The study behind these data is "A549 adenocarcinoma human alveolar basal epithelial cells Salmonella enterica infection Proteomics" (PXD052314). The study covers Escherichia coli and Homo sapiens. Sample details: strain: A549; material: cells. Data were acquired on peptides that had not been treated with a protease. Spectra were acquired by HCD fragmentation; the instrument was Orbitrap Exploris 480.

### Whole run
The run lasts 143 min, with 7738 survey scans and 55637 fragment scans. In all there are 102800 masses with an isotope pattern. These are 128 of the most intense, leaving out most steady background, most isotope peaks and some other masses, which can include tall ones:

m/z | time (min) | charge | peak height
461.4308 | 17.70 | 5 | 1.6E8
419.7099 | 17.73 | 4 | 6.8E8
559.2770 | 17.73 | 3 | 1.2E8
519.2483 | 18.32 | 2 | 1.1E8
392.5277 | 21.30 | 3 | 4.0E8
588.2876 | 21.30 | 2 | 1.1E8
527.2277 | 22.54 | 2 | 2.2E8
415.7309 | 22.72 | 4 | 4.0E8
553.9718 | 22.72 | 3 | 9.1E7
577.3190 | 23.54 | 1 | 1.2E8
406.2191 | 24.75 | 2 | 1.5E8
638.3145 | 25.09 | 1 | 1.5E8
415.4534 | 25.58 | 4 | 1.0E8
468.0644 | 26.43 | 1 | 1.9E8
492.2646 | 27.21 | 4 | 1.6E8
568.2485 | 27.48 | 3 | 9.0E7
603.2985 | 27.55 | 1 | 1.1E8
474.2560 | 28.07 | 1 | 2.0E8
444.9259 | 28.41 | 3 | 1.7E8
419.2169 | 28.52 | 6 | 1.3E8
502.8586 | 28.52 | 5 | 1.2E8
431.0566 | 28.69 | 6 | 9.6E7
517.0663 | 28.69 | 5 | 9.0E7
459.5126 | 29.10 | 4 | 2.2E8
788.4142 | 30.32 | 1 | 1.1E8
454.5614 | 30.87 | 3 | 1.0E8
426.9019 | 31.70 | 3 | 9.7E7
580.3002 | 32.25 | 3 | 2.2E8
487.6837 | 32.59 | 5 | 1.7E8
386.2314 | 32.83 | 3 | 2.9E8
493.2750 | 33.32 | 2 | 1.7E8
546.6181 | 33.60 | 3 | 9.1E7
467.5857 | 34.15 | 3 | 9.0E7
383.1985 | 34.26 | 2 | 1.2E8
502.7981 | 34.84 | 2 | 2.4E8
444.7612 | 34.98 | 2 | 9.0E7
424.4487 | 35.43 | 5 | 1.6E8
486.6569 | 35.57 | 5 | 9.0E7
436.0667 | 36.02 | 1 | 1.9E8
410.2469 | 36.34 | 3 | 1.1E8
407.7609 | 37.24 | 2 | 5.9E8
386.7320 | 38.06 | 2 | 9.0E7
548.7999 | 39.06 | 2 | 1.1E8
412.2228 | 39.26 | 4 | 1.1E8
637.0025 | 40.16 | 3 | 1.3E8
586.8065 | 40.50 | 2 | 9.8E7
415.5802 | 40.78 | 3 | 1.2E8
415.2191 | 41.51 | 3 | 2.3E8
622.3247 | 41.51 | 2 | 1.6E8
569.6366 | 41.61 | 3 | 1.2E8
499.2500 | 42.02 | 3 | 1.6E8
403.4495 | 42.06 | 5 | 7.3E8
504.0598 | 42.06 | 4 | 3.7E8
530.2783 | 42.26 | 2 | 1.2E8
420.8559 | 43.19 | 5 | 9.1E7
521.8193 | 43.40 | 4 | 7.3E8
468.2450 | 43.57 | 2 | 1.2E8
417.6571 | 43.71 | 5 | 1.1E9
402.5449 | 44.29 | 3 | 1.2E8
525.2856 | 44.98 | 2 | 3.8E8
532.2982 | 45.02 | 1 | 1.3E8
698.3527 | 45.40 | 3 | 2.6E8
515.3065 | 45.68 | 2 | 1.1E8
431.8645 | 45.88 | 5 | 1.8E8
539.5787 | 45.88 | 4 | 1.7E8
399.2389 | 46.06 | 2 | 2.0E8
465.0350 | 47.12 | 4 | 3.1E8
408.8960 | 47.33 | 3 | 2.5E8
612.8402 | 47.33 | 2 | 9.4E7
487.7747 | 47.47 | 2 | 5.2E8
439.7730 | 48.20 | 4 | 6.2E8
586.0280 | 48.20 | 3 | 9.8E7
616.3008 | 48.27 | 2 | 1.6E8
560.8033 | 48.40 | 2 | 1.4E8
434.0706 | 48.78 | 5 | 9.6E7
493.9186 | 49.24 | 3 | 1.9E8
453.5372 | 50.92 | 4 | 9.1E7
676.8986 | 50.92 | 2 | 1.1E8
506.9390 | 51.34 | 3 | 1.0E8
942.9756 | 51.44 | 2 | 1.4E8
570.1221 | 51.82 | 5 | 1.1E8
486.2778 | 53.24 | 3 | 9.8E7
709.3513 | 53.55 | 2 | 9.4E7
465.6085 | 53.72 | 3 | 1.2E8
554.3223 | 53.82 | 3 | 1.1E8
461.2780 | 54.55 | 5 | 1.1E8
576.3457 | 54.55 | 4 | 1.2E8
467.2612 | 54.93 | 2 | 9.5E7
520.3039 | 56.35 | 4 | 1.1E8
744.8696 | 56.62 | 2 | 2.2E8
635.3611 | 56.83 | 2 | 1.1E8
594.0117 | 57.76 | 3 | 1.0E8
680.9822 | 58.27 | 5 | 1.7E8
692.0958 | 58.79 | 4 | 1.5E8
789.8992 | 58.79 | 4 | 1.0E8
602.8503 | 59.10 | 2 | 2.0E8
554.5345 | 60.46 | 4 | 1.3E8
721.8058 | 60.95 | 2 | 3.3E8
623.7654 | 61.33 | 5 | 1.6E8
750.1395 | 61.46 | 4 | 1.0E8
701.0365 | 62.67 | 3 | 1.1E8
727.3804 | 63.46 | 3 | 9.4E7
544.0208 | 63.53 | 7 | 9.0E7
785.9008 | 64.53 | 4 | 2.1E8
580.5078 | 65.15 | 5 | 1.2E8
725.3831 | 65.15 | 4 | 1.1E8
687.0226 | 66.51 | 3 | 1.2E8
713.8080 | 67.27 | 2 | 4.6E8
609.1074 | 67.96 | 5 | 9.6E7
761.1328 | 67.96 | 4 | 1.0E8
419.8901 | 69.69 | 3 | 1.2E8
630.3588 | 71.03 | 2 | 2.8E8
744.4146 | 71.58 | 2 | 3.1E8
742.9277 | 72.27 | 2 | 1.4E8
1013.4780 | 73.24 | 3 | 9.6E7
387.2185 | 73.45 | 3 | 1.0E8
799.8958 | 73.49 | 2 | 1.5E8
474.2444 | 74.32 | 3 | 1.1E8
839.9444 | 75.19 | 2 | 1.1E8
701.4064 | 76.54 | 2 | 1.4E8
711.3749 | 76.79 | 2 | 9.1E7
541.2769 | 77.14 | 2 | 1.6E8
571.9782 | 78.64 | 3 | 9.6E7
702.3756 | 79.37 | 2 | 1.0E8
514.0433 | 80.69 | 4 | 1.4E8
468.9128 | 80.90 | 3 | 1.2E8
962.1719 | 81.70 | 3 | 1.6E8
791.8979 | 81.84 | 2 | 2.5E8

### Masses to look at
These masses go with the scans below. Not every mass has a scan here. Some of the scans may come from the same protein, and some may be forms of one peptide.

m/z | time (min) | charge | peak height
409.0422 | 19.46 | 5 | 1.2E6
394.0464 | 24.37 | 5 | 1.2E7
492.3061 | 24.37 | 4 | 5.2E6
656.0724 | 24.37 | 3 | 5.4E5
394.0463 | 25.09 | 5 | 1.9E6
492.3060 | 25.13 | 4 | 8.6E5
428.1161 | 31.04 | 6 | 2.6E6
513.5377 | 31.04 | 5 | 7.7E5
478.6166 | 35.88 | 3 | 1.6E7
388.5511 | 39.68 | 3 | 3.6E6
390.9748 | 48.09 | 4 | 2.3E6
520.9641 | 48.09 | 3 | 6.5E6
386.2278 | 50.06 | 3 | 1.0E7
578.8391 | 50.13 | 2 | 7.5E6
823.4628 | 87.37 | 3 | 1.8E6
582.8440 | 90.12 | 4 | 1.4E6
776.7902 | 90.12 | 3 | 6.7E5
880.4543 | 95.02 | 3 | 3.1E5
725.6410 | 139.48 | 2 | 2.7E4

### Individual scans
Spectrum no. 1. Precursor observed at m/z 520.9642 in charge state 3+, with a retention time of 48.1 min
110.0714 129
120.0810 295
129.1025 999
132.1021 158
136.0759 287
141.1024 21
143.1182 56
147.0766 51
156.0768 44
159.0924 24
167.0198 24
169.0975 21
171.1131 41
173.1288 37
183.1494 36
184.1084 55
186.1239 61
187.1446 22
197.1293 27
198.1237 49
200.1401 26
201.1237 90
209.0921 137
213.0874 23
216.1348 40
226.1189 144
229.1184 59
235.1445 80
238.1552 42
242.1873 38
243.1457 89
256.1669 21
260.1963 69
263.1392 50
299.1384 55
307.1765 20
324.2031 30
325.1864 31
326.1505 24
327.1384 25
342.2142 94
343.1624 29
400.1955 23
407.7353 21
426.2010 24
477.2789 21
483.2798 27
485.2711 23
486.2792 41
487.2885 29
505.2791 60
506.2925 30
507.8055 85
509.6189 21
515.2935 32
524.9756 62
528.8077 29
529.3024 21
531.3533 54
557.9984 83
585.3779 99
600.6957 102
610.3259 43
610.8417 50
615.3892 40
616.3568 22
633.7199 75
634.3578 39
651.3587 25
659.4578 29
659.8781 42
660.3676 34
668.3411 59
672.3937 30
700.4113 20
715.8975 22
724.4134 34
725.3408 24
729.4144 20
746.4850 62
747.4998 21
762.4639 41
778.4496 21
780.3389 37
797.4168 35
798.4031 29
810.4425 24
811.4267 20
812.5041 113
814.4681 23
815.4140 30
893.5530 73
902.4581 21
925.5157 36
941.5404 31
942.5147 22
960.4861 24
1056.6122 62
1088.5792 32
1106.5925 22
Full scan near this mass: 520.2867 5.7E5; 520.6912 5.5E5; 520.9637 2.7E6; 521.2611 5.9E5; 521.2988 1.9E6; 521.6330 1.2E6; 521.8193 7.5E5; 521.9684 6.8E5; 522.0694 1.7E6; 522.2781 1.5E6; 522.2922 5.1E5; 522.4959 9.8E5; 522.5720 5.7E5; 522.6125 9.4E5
Best match: NKVYYFSKGTLKI (confidence 0.99)
Protein: Replication protein A 70 kDa DNA-binding subunit (RPA1, P27694)
Labelled peaks: immonium F = 120.0810; immonium Y = 136.0759; y1 = 132.1021; b2-NH3 = 226.1189; b3 = 342.2142; b2 = 243.1457; y8 = 893.5530; y2 = 260.1963; y7 = 746.4850; y9 = 1056.6122; b4 = 505.2791; b5 = 668.3411; y5 = 531.3533; y11++ = 659.8781; y2-H2O = 242.1873; prec-NH3+++ = 515.2935; b3-NH3 = 325.1864; b3-H2O = 324.2031; b6 = 815.4140; y6 = 659.4578; y9++ = 528.8077; b11++ = 651.3587; VYY internal = 426.2010; y3++ = 187.1446; b7 = 902.4581

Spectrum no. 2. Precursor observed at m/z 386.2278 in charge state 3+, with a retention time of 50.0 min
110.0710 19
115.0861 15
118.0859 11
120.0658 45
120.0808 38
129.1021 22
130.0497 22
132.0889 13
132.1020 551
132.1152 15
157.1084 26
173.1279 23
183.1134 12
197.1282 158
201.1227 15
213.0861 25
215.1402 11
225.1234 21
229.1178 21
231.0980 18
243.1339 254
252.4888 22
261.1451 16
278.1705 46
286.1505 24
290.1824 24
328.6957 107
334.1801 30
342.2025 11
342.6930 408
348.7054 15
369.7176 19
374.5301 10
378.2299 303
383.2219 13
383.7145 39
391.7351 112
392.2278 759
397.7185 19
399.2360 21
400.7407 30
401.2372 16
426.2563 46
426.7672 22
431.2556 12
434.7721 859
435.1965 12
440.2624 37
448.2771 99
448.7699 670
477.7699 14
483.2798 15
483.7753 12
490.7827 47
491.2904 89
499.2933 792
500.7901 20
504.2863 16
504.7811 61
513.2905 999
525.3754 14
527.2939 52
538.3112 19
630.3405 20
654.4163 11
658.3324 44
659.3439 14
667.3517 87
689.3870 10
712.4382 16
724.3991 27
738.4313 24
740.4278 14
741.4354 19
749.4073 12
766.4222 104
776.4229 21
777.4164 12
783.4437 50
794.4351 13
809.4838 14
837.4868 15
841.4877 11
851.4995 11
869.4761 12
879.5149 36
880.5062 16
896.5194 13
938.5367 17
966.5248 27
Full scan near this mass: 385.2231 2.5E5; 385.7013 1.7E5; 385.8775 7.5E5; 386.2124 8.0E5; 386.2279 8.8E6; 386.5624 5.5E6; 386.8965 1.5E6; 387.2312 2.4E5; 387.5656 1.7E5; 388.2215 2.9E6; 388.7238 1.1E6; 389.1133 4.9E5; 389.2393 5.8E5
Best match: RELREVIEL (confidence 0.99)
Protein: 26S proteasome regulatory subunit 10B (PSMC6, P62333)
Labelled peaks: b8++ = 513.2905; b6++ = 392.2278; b7++ = 448.7699; y1 = 132.1020; b5++ = 342.6930; y2-H2O = 243.1339; b6-NH3 = 766.4222; b5-NH3 = 667.3517; b8-NH3++ = 504.7811; b6 = 783.4437; b4++ = 278.1705; b6-NH3++ = 383.7145; b7-NH3++ = 440.2624; b7-NH3 = 879.5149; b5-NH3++ = 334.1801; b2 = 286.1505; EV internal = 229.1178; b3 = 399.2360; y8++ = 500.7901; b4-NH3 = 538.3112; y2 = 261.1451; b8-H2O++ = 504.2863; EV-CO internal = 201.1227; y6-H2O = 740.4278; b7 = 896.5194; b6-H2O++ = 383.2219; EVI internal = 342.2025

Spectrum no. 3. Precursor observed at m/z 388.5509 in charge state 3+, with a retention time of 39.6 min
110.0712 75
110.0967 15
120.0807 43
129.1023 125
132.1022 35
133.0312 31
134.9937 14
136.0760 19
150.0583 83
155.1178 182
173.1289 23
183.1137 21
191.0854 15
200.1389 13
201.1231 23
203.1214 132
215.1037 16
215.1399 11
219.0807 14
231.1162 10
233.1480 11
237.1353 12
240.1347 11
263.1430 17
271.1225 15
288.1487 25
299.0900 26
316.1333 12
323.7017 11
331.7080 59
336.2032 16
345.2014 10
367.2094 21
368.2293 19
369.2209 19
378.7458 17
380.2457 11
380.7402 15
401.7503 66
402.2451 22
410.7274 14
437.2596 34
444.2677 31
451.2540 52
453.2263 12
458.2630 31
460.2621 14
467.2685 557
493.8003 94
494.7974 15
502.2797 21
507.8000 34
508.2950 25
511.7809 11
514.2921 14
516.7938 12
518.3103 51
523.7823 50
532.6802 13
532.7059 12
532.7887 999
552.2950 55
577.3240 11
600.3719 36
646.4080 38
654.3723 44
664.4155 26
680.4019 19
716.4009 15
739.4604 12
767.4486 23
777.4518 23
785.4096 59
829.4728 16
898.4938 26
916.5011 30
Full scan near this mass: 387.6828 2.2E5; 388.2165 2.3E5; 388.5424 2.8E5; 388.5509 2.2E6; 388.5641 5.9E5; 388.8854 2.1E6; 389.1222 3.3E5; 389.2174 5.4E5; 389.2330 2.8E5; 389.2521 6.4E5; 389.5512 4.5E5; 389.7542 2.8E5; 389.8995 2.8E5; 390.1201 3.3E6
Best match: VMSIRRSALM (confidence 0.99)
Protein: Replication protein A 70 kDa DNA-binding subunit (RPA1, P27694)
Labelled peaks: y9++ = 532.7887; y8++ = 467.2685; a2 = 203.1214; y1 = 150.0583; b8++ = 451.2540; y9-H2O++ = 523.7823; b9++ = 507.8000; y8-H2O++ = 458.2630; y8-NH3 = 916.5011; SI-CO internal = 173.1289; SI internal = 201.1231; SI-H2O internal = 183.1137; y6++ = 367.2094; y2 = 263.1430; y7-NH3 = 829.4728; MS-CO internal = 191.0854; MS internal = 219.0807; b2 = 231.1162

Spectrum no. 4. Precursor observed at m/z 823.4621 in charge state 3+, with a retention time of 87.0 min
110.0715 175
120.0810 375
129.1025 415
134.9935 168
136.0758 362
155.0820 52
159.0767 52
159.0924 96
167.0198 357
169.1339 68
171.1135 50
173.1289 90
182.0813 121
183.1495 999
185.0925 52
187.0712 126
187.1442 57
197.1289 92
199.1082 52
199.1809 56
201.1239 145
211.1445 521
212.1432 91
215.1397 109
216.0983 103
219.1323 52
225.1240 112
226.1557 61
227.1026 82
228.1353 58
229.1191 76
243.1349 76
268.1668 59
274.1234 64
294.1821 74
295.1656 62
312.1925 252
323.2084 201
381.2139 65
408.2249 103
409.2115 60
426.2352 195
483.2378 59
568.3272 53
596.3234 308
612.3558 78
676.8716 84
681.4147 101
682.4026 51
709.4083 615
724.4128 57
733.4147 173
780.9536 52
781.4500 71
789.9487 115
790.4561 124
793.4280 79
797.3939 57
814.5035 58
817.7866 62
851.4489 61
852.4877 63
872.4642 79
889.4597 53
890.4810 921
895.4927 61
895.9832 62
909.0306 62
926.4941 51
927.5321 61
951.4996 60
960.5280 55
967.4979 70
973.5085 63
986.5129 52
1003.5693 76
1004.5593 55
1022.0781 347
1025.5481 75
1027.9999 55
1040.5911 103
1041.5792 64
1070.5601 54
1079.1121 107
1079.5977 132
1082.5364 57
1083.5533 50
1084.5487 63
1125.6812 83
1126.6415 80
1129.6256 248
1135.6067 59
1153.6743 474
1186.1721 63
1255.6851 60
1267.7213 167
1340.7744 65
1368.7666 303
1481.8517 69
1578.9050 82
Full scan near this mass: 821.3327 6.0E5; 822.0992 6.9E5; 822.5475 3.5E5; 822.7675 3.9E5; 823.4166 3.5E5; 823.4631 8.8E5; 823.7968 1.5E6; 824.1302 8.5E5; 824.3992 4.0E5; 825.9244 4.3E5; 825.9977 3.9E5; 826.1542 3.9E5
Best match: PLTNPELFQRVGIIPPKGCLLY (confidence 0.99)
Protein: 26S proteasome regulatory subunit 10B (PSMC6, P62333)
Labelled peaks: a2 = 183.1495; y8 = 890.4810; b2 = 211.1445; immonium F = 120.0810; immonium Y = 136.0758; y18++ = 1022.0781; PPKGCL internal = 596.3234; b3 = 312.1925; y20++ = 1129.6256; PPK internal = 323.2084; b4 = 426.2352; b13++ = 733.4147; b14++ 13C = 790.4561; y1 = 182.0813; b14++ = 789.9487; EL-H2O internal = 225.1240; LT internal = 215.1397; TN internal = 216.0983; b4-H2O = 408.2249; LT-H2O internal = 197.1289; b12++ = 676.8716; PE internal = 227.1026; b14 = 1578.9050; y7 = 793.4280; PKGCLL internal = 612.3558; EL internal = 243.1349; y9 = 1003.5693; b3-H2O = 294.1821; b14-H2O++ 13C = 781.4500; GCL internal = 274.1234; y21++ = 1186.1721; y15++ = 852.4877; prec-NH3+++ = 817.7866; y2 = 295.1656; y16++ = 909.0306; PK internal = 226.1557; b4-NH3 = 409.2115; PPKGC internal = 483.2378; LT-CO internal = 187.1442; b13-H2O++ = 724.4128; PE-CO internal = 199.1082; b14-H2O++ = 780.9536; GI internal = 171.1135

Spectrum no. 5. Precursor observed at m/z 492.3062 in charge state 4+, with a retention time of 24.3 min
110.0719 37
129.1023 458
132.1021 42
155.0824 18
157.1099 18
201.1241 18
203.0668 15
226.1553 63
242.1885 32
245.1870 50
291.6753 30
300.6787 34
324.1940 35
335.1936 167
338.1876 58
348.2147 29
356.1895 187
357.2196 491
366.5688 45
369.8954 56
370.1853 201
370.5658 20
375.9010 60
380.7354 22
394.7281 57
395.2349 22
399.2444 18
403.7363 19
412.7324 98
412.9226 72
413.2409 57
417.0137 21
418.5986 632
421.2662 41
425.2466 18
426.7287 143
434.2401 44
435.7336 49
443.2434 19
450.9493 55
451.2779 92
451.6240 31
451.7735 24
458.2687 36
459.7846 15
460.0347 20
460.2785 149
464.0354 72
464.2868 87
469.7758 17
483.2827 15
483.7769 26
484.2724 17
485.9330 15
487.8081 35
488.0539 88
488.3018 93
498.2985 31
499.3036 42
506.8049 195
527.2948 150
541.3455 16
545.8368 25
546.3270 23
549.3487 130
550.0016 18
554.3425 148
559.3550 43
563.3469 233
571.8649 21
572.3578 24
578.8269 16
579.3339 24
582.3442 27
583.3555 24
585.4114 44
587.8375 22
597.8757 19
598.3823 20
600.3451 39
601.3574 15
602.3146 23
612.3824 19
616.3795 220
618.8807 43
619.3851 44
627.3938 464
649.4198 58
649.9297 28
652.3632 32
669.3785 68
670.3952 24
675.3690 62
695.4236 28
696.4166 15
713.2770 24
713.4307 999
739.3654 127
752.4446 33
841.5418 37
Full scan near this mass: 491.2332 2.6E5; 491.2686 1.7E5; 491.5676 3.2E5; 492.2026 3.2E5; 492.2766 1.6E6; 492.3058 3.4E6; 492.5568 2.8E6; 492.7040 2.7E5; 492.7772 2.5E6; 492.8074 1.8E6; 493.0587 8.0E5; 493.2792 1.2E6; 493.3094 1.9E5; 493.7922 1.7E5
Best match: RRQLDKSKLKPGTRVAL (confidence 0.99)
Protein: 26S proteasome regulatory subunit 10B (PSMC6, P62333)
Labelled peaks: y7 = 713.4307; b10+++ = 418.5986; y7++ = 357.2196; b10++ = 627.3938; b9++ = 563.3469; y6 = 616.3795; b8++ = 506.8049; b5++ = 335.1936; prec-NH3++++ 13C = 488.3018; prec-NH3++++ = 488.0539; b5 = 669.3785; KP internal = 226.1553; b9+++ = 375.9010; y12++ = 649.4198; b11+++ = 450.9493; b10-NH3++ 13C = 619.3851; b7-NH3++ = 434.2401; y5 = 559.3550; b10-NH3++ = 618.8807; y1 = 132.1021; y8++ = 421.2662; prec-H2O++++ = 487.8081; KL internal = 242.1885; y7-H2O++ = 348.2147; y7-H2O = 695.4236; PG internal = 155.0824; b6++ = 399.2444; b2++ = 157.1099; y5-H2O = 541.3455

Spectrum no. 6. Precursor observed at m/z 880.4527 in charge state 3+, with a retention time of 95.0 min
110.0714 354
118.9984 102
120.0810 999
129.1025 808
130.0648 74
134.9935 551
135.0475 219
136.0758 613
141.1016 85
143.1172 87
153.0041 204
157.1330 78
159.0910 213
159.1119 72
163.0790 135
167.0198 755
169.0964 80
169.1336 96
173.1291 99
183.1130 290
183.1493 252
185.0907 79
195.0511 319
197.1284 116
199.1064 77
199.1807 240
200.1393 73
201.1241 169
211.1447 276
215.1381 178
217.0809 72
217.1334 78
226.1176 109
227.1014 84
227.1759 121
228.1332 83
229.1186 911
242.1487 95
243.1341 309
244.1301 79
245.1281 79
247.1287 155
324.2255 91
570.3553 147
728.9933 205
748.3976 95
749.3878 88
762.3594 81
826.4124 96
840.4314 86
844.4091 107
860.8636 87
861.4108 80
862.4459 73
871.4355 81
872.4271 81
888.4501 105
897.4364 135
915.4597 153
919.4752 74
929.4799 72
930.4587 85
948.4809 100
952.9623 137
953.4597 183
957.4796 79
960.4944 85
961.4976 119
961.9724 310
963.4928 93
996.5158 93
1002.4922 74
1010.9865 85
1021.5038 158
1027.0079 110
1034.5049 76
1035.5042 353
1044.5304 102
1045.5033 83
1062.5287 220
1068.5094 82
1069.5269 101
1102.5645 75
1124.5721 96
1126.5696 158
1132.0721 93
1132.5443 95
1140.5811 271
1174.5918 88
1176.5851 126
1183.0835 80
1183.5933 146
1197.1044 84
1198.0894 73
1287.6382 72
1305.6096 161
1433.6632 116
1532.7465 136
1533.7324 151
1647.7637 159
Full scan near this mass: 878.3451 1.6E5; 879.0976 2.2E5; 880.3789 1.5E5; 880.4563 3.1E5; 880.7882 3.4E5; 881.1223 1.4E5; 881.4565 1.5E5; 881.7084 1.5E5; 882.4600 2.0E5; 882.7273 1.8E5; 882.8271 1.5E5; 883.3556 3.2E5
Best match: ESGEIRATAFNEQVDKFFPLIEV (confidence 0.99)
Protein: Replication protein A 70 kDa DNA-binding subunit (RPA1, P27694)
Labelled peaks: immonium F = 120.0810; y2-H2O = 229.1186; b18++ = 1035.5042; b17++ = 961.9724; b20++ = 1140.5811; b10 = 1062.5287; b17-NH3++ = 953.4597; b12 = 1305.6096; b15 = 1647.7637; y2 = 247.1287; b9 = 915.4597; y5 = 570.3553; b17-H2O++ = 952.9623; b14 = 1532.7465; b9-H2O = 897.4364; b11 = 1176.5851; b13 = 1433.6632; ATA-H2O internal = 226.1176; b8 = 844.4091; b10-H2O = 1044.5304; b8-H2O = 826.4124; b20-NH3++ = 1132.0721; b21++ = 1197.1044; b10-NH3 = 1045.5033; ATA internal = 244.1301; b2 = 217.0809

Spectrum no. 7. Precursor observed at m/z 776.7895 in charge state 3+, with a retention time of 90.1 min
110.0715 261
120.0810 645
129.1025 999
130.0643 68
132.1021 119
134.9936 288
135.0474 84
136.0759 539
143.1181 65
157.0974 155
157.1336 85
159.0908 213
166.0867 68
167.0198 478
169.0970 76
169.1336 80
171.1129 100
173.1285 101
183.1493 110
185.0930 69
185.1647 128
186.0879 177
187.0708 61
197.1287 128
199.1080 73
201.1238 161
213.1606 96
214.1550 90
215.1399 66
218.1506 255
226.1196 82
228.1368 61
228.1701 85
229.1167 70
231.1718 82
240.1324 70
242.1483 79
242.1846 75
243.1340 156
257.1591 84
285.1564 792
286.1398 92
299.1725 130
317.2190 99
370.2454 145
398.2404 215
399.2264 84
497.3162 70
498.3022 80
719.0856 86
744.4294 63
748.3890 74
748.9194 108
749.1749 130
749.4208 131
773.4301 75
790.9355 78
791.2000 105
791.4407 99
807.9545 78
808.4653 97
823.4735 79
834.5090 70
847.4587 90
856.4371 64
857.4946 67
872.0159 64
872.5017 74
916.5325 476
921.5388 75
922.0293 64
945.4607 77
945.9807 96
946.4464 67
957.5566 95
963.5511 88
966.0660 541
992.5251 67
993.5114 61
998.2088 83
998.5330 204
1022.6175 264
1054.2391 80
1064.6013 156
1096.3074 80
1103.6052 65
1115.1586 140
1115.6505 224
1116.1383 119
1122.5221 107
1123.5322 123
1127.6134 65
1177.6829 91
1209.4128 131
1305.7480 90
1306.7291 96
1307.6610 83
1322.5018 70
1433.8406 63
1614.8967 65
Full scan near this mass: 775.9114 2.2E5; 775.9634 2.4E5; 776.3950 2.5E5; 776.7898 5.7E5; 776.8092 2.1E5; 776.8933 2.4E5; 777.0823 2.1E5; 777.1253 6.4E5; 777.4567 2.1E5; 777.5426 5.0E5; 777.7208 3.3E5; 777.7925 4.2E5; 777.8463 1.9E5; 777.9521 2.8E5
Best match: VGQIVGEVLKQLTEEKFIVKA (confidence 0.99)
Protein: 26S proteasome regulatory subunit 10B (PSMC6, P62333)
Labelled peaks: a2 = 129.1025; b3 = 285.1564; immonium F = 120.0810; y17++ = 966.0660; y16++ = 916.5325; y18++ = 1022.6175; y2 = 218.1506; y20++ 13C = 1115.6505; b4 = 398.2404; y2-NH3 = 201.1238; y9 = 1064.6013; b2 = 157.0974; a4 = 370.2454; y20++ = 1115.1586; GQI internal = 299.1725; y3 = 317.2190; y17-NH3++ = 957.5566; VGE internal = 286.1398; y10 = 1177.6829; y11 = 1305.7480; y8 = 963.5511; a3 = 257.1591; IVGE internal = 399.2264; y7 = 834.5090; y12 = 1433.8406

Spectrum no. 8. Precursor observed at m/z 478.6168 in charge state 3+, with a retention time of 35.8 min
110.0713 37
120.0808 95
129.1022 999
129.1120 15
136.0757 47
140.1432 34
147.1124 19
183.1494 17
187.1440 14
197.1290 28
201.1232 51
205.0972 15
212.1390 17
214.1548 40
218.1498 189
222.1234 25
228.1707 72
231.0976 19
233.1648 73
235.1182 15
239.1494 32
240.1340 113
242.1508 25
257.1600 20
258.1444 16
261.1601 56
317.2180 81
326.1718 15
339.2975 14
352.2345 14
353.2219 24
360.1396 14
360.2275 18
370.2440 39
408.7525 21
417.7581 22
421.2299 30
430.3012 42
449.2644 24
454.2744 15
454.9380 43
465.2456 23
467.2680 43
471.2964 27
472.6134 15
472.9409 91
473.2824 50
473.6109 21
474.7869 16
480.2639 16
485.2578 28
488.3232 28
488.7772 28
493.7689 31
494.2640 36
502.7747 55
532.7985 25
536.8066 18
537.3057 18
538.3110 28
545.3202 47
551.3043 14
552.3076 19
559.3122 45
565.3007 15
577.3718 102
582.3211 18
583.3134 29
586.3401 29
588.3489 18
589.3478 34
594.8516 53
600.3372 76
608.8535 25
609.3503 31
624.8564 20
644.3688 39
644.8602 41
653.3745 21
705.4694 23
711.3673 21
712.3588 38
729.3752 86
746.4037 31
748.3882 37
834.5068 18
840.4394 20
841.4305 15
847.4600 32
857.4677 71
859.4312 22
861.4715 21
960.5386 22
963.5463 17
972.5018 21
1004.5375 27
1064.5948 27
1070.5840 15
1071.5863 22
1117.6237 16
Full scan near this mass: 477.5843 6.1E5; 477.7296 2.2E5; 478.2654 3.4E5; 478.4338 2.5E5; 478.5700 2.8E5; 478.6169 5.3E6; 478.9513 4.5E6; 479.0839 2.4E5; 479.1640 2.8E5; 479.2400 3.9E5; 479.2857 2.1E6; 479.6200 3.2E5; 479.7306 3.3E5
Compared with scan 7, this peptide measures about 894.52 Da lighter. Shared peaks include that scan's y2, y3, y7, y8 and y9.
Best match: KQLTEEKFIVKA (confidence 0.99)
Protein: 26S proteasome regulatory subunit 10B (PSMC6, P62333)
Labelled peaks: y2 = 218.1498; b2-NH3 = 240.1340; y5 = 577.3718; b2-H2O++ = 120.0808; prec-NH3+++ = 472.9409; b6 = 729.3752; y3 = 317.2180; b5 = 600.3372; FI-CO internal = 233.1648; VK internal = 228.1707; b7 = 857.4677; FI internal = 261.1601; b8++ = 502.7747; y2-NH3 = 201.1232; b9++ = 559.3122; y4 = 430.3012; y11-NH3++ = 644.8602; QL-CO internal = 214.1548; b3 = 370.2440; y11-H2O++ = 644.3688; b6-NH3 = 712.3588; b8-NH3++ = 494.2640; y10++ = 589.3478; b2-H2O = 239.1494; b8-H2O++ = 493.7689; b10++ 13C = 609.3503; b5-NH3 = 583.3134; KFIV internal = 488.3232; b4 = 471.2964; b8 = 1004.5375; y9 = 1064.5948; QL internal = 242.1508; b10++ = 608.8535; y9++ = 532.7985; b3-NH3 = 353.2219; y6 = 705.4694; y7++ = 417.7581; b6-H2O = 711.3673; y11++ = 653.3745; y7-H2O++ = 408.7525; b2 = 257.1600; b7-NH3 = 840.4394; TE internal = 231.0976; FIV internal = 360.2275; b5-H2O = 582.3211; y7 = 834.5068; y8 = 963.5463; EK internal = 258.1444; b9 = 1117.6237; prec-H2O+++ = 472.6134; TEE internal = 360.1396; b3-H2O = 352.2345

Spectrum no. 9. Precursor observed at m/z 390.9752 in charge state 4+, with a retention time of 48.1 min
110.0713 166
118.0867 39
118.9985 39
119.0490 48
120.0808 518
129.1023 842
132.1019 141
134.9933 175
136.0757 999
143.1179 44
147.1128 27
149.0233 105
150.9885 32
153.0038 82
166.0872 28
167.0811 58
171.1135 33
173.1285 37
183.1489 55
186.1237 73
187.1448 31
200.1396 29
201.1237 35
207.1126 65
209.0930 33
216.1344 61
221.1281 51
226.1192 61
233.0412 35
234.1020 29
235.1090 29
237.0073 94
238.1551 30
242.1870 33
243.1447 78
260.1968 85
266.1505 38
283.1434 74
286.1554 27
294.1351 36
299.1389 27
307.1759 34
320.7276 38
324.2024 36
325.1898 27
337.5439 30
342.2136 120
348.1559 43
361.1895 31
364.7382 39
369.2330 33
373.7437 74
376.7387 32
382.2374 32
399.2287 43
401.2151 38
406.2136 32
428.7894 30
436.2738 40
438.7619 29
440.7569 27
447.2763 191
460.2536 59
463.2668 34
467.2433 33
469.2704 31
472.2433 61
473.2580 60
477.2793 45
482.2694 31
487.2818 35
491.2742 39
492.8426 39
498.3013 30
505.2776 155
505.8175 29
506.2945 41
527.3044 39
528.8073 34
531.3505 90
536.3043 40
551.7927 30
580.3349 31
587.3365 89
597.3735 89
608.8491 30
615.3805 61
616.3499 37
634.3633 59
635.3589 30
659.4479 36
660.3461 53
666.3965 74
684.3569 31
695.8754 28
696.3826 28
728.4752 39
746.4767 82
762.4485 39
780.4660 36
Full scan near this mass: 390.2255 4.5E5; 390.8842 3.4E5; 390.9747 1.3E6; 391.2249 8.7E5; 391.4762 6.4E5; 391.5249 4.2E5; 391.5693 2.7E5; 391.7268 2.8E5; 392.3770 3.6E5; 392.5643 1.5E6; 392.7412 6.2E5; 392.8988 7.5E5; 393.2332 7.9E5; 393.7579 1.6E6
The same neutral mass as scan 1, in a different charge state and at about the same time. Shared peaks include scan 1's b4, y1, y2, y3++, y5, y6, y7 and y9++.
Best match: NKVYYFSKGTLKI (confidence 0.99)
Protein: Replication protein A 70 kDa DNA-binding subunit (RPA1, P27694)
Labelled peaks: immonium Y = 136.0757; immonium F = 120.0808; y8++ = 447.2763; b4 = 505.2776; y1 = 132.1019; b3 = 342.2136; y5 = 531.3505; y2 = 260.1968; y7 = 746.4767; b2 = 243.1447; y7++ = 373.7437; b2-NH3 = 226.1192; a4 = 477.2793; y7-H2O++ = 364.7382; y6 = 659.4479; b3-H2O = 324.2024; y9++ = 528.8073; y2-H2O = 242.1870; y3++ = 187.1448; y8-NH3++ = 438.7619; b3-NH3 = 325.1898

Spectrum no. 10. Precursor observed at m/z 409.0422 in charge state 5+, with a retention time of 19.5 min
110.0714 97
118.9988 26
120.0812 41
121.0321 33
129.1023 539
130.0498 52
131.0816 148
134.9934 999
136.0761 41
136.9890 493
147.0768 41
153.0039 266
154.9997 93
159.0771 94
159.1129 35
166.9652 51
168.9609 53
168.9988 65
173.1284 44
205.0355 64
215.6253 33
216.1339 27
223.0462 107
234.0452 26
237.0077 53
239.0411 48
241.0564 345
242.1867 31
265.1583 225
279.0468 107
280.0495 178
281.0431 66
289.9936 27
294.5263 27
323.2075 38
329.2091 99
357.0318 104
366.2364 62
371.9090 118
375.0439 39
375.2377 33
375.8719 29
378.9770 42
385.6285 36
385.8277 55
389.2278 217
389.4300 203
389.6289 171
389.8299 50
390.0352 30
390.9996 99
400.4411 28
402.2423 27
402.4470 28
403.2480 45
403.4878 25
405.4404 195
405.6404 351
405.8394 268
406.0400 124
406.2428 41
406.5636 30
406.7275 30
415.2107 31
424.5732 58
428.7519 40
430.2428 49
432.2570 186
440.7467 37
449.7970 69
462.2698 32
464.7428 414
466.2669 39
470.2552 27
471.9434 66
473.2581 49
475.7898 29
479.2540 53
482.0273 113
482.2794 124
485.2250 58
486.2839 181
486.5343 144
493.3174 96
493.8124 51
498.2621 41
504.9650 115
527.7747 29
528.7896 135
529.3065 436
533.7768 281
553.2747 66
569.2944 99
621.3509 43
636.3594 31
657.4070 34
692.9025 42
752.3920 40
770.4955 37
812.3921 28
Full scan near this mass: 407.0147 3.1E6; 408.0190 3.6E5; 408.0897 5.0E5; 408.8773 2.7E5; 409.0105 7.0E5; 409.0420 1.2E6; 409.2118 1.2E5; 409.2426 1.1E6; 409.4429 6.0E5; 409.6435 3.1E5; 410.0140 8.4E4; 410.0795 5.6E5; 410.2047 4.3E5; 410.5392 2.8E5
Best match: VGCRRQLDKSKLKPGTRV (confidence 0.90)
Protein: 26S proteasome regulatory subunit 10B (PSMC6, P62333)
Labelled peaks: a2 = 129.1023; y5 = 529.3065; b8++ = 464.7428; prec-NH3^5 = 405.6404; prec-NH3^5 13C = 405.8394; y5++ = 265.1583; y17^5 = 389.2278; y17^5 13C = 389.4300; prec-H2O^5 = 405.4404; y4 = 432.2570; y17^5 13C2 = 389.6289; b9++ = 528.7896; prec-NH3^5 13C2 = 406.0400; y10+++ = 371.9090; b13+++ = 504.9650; y6++ = 329.2091; y9++ = 493.3174; y8++ = 449.7970; b11+++ = 424.5732; y17^5 13C3 = 389.8299; b12++ = 692.9025; prec-NH3^5 13C3 = 406.2428; y7 = 770.4955; y6 = 657.4070; y3 = 375.2377; b12+++ = 462.2698; b11++ = 636.3594

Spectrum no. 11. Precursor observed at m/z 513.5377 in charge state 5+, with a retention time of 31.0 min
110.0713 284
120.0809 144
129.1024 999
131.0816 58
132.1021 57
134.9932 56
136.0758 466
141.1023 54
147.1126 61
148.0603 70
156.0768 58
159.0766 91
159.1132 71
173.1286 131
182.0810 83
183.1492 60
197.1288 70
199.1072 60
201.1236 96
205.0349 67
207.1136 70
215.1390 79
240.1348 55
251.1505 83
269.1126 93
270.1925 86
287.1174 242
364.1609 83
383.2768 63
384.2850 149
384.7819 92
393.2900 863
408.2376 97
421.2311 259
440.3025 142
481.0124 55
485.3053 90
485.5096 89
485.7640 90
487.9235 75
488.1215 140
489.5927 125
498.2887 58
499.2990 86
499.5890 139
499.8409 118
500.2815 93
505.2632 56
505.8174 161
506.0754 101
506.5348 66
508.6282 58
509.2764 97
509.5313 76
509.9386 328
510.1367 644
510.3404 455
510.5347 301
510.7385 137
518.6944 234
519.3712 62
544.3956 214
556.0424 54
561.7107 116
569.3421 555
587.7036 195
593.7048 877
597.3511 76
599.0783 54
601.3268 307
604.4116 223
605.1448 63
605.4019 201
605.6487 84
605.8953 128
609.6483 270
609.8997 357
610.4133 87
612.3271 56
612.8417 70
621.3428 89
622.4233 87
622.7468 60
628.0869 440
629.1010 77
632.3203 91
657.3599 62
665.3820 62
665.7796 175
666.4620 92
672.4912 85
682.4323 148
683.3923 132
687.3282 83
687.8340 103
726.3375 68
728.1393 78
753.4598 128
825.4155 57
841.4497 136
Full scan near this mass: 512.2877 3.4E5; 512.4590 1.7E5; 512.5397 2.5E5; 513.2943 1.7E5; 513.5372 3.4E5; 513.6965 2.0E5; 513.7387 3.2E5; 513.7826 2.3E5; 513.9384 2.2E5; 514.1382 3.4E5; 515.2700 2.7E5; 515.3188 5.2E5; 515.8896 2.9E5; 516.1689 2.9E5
Best match: RLIGELAKEIRKKKDLKIRKK (confidence 0.99)
Protein: Protein S100-A13 (S100A13, Q99584)
Labelled peaks: y1-H2O = 129.1024; b15+++ = 593.7048; y6++ = 393.2900; prec-NH3^5 = 510.1367; b5 = 569.3421; prec-NH3^5 13C = 510.3404; y15+++ = 628.0869; prec-H2O^5 = 509.9386; y12+++ = 518.6944; y14+++ = 604.4116; y4 = 544.3956; y16+++ = 665.7796; b6 = 682.4323; b4 = 440.3025; b7 = 753.4598; y13+++ = 561.7107; y6-NH3++ = 384.7819; KKDL internal = 485.3053; b2 = 270.1925; y5 = 672.4912; b3 = 383.2768; y1 = 147.1126

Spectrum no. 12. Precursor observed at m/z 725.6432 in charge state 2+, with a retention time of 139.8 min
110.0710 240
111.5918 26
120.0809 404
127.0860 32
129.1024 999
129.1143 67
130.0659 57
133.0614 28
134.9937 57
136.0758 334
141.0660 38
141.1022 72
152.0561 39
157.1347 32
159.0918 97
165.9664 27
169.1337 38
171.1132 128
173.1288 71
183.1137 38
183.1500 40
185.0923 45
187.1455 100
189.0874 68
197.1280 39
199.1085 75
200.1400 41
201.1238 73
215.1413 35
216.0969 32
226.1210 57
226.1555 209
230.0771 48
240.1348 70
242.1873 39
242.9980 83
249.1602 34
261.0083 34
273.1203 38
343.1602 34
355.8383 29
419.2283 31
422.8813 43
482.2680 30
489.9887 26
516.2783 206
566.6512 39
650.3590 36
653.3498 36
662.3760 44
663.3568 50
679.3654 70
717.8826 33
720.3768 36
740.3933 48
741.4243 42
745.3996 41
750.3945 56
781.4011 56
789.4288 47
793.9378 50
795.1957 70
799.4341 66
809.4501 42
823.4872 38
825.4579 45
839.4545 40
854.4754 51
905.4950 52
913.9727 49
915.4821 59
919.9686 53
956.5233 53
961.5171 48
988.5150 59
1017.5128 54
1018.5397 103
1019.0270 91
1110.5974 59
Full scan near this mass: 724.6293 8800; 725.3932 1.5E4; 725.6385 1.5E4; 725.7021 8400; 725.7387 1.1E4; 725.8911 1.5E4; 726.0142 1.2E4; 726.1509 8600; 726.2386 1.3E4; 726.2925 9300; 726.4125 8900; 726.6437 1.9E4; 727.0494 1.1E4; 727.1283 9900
Best match: no reliable match

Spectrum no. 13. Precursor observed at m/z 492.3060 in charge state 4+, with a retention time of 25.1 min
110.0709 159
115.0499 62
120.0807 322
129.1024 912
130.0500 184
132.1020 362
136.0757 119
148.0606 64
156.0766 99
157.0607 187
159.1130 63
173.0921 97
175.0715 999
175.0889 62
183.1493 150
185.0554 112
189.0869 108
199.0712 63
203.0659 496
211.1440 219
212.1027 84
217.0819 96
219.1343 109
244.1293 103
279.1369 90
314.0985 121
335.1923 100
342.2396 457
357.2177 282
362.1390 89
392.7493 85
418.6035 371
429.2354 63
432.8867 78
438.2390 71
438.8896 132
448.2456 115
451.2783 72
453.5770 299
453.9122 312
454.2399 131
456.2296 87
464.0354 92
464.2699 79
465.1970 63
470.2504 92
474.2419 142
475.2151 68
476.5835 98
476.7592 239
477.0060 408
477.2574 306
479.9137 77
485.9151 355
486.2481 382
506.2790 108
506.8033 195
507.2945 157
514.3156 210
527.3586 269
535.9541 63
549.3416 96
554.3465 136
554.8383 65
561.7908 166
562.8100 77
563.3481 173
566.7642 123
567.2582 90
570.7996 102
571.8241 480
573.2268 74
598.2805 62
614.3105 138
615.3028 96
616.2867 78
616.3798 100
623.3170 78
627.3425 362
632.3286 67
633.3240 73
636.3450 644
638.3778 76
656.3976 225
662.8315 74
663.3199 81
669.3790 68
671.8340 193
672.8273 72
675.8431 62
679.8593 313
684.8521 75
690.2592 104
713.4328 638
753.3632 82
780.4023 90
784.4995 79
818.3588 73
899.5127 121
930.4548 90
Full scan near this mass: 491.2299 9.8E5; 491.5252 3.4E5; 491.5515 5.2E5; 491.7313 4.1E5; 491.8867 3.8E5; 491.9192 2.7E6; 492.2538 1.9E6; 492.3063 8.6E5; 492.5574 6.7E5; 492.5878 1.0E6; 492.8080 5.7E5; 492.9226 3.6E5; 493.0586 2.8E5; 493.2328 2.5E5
Same precursor as scan 5. The peaks in common include that scan's b5++, b8++, b9++, b10+++, y1, y6, y7 and y7++.
Best match: RRQLDKSKLKPGTRVAL (confidence 0.90)
Protein: 26S proteasome regulatory subunit 10B (PSMC6, P62333)
Labelled peaks: y7 = 713.4328; b10+++ = 418.6035; y1 = 132.1020; y7++ = 357.2177; b8++ = 506.8033; b9++ = 563.3481; b4 = 554.3465; y6 = 616.3798; b5++ = 335.1923; b5 = 669.3790; b9-NH3++ = 554.8383
Probably mixed in: DSEDKDKEGKPLL, 3+, precursor 491.92. Ions: b2 = 203.0659; y3 = 342.2396; y5 = 527.3586; y6 = 656.3976; b6 = 690.2592; b7 = 818.3588

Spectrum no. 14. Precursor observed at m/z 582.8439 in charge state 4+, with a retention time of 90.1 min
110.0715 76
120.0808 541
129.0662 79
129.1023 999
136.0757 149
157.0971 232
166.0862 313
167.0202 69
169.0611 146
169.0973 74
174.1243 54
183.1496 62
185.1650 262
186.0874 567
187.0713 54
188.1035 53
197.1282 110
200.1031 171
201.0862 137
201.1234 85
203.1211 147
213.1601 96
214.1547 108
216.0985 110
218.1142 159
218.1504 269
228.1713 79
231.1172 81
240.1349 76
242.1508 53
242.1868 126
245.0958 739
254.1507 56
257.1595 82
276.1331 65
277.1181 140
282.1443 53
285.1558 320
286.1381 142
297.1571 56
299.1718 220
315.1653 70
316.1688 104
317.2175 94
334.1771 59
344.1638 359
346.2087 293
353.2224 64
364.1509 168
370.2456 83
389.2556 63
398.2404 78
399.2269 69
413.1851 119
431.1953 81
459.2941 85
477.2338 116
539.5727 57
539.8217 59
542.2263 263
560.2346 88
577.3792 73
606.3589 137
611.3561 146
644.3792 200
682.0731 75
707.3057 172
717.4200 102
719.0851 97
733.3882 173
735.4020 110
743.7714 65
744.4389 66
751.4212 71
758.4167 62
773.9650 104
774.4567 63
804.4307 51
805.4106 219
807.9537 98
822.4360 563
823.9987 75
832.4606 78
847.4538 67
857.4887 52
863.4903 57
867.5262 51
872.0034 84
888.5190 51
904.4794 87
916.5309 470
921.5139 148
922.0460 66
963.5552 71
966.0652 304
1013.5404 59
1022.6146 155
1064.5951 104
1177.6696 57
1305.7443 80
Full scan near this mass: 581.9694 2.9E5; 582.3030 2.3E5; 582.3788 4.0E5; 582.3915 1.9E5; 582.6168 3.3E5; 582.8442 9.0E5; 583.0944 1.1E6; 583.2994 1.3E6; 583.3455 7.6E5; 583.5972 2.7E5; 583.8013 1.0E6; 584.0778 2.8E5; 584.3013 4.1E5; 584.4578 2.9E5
The same neutral mass as scan 7, in a different charge state and at about the same time. The peaks in common include that scan's y2, y3, y8, y9, y11, y16++, y17++ and y18++.
Best match: VGQIVGEVLKQLTEEKFIVKA (confidence 0.99)
Protein: 26S proteasome regulatory subunit 10B (PSMC6, P62333)
Labelled peaks: a2 = 129.1023; immonium F = 120.0808; y16++ = 916.5309; b3 = 285.1558; y17++ = 966.0652; y2 = 218.1504; b2 = 157.0971; GQI internal = 299.1718; y17+++ = 644.3792; y18++ = 1022.6146; y16+++ = 611.3561; VGE internal = 286.1381; y13++ = 773.9650; y9 = 1064.5951; y12++ = 717.4200; y3 = 317.2175; y2-NH3 = 201.1234; a4 = 370.2456; a3 = 257.1595; y11 = 1305.7443; b4 = 398.2404; y18+++ = 682.0731; y8 = 963.5552; IVGE internal = 399.2269; y20+++ = 743.7714; KFI internal = 389.2556

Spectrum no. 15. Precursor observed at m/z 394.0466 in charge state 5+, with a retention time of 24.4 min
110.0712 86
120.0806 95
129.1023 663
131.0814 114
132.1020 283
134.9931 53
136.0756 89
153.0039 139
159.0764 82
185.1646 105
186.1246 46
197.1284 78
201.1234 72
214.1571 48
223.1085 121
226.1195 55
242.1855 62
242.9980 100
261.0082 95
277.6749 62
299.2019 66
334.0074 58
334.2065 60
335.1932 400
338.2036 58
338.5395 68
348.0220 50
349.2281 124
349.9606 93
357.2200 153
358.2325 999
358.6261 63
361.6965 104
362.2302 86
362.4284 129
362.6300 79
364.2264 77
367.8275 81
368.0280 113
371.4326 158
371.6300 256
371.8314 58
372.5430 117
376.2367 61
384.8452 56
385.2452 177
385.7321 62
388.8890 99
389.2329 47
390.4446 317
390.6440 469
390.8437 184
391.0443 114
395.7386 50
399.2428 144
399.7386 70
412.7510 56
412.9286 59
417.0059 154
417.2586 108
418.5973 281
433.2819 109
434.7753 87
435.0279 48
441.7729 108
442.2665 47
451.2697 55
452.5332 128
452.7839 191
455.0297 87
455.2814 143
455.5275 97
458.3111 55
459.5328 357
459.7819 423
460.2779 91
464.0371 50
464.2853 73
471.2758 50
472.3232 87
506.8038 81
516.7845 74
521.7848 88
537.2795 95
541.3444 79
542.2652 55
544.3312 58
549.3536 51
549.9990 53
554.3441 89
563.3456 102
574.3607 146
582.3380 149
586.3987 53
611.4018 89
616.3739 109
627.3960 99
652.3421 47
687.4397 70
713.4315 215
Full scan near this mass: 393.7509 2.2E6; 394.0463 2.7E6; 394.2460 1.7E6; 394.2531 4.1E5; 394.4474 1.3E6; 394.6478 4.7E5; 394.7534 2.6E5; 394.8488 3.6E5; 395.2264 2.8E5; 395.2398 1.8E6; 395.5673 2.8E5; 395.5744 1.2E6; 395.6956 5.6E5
The same neutral mass as scan 5, at another charge and at about the same time. Shared peaks include that scan's b8++, b9++, b10++, b10+++, y1, y6, y7 and y7++.
Best match: RRQLDKSKLKPGTRVAL (confidence 0.99)
Protein: 26S proteasome regulatory subunit 10B (PSMC6, P62333)
Labelled peaks: prec-NH3^5 = 390.6440; b5++ = 335.1932; prec-H2O^5 = 390.4446; y1 = 132.1020; b10+++ = 418.5973; y7 = 713.4315; prec-NH3^5 13C = 390.8437; y7++ = 357.2200; PGTRVA internal = 582.3380; b6++ = 399.2428; prec-NH3^5 13C2 = 391.0443; y6 = 616.3739; y12+++ = 433.2819; b9++ = 563.3456; b10++ = 627.3960; b4 = 554.3441; b8++ = 506.8038; y5-H2O = 541.3444; b8+++ 13C = 338.5395; b4++ = 277.6749; b8+++ = 338.2036; y8-NH3++ = 412.7510; y4 = 458.3111; b5-NH3 = 652.3421

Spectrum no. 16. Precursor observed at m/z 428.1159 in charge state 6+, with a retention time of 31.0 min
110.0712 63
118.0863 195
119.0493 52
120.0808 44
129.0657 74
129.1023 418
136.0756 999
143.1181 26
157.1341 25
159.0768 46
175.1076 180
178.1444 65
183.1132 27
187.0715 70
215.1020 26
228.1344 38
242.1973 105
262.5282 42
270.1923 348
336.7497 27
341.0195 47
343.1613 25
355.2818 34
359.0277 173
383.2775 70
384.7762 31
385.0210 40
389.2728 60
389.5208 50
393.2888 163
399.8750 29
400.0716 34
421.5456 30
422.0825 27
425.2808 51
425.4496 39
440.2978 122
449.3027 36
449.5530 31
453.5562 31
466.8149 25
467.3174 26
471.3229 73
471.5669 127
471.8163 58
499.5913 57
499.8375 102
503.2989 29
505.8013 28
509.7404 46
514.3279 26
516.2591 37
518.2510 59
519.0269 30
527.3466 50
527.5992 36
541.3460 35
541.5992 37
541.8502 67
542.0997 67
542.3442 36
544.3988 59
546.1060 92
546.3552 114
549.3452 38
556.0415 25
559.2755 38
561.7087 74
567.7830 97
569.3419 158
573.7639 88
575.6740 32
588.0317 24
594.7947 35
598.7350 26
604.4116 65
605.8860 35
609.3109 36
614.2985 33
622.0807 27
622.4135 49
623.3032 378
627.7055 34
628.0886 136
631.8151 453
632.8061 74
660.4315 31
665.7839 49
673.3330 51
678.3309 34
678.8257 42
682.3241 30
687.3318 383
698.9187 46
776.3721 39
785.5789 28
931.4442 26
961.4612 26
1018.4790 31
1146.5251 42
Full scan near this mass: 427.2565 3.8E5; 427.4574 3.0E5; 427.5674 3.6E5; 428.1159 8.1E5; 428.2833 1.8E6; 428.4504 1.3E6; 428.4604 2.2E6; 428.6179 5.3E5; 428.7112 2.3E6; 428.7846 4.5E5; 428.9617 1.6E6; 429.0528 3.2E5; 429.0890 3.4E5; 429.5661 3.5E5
The same neutral mass as scan 11, at another charge and at about the same time. Recurring here: that scan's b4, b5, y4, y6++, y13+++, y14+++, y15+++ and y16+++.
Best match: RLIGELAKEIRKKKDLKIRKK (confidence 0.99)
Protein: Protein S100-A13 (S100A13, Q99584)
Labelled peaks: y1-H2O = 129.1023; b2 = 270.1923; y6++ = 393.2888; b5 = 569.3419; y15+++ = 628.0886; b4 = 440.2978; a2 = 242.1973; y13+++ = 561.7087; b3 = 383.2775; y14+++ = 604.4116; y4 = 544.3988; prec-NH3^6 = 425.2808; y16+++ = 665.7839; y6+++ = 262.5282; prec-NH3^6 13C = 425.4496; a5 = 541.3460; a3 = 355.2818; y6-NH3++ = 384.7762; y6 = 785.5789; b9++ = 505.8013; y5++ = 336.7497
Probably mixed in: GAVDADKHHSLGGQYGV, 4+, precursor 428.46. Ions: y1 = 118.0863; b2 = 129.0657; y2 = 175.1076; b3 = 228.1344; b4 = 343.1613; b9 = 931.4442; b10 = 1018.4790

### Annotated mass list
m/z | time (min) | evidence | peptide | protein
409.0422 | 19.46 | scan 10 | VGCRRQLDKSKLKPGTRV | PSMC6
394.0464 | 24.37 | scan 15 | RRQLDKSKLKPGTRVAL | PSMC6
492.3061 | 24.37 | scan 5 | RRQLDKSKLKPGTRVAL | PSMC6
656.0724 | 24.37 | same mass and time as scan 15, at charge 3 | RRQLDKSKLKPGTRVAL | PSMC6
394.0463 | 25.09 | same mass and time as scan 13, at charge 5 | RRQLDKSKLKPGTRVAL | PSMC6
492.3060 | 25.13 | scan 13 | RRQLDKSKLKPGTRVAL | PSMC6
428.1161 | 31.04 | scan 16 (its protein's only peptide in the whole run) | RLIGELAKEIRKKKDLKIRKK | S100A13 (rests on one peptide)
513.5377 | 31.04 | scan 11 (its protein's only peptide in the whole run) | RLIGELAKEIRKKKDLKIRKK | S100A13 (rests on one peptide)
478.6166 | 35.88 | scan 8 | KQLTEEKFIVKA | PSMC6
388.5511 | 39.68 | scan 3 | VMSIRRSALM | RPA1
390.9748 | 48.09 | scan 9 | NKVYYFSKGTLKI | RPA1
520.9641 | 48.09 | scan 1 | NKVYYFSKGTLKI | RPA1
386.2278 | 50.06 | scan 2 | RELREVIEL | PSMC6
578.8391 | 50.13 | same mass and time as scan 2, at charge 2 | RELREVIEL | PSMC6
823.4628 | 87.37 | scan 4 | PLTNPELFQRVGIIPPKGCLLY | PSMC6
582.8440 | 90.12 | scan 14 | VGQIVGEVLKQLTEEKFIVKA | PSMC6
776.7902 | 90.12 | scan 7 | VGQIVGEVLKQLTEEKFIVKA | PSMC6
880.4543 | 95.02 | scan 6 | ESGEIRATAFNEQVDKFFPLIEV | RPA1
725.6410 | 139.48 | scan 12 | no label | -

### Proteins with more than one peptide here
- Scans 1, 3, 6 and 9: 3 peptides of Replication protein A 70 kDa DNA-binding subunit (RPA1, P27694). These scans cover residues 229-264 and 607-616 of its 616 residues.
- Scans 2, 4, 5, 7, 8, 10, 13, 14 and 15: 6 peptides of 26S proteasome regulatory subunit 10B (PSMC6, P62333). These scans cover residues 53-73, 81-100 and 143-173 of its 389 residues.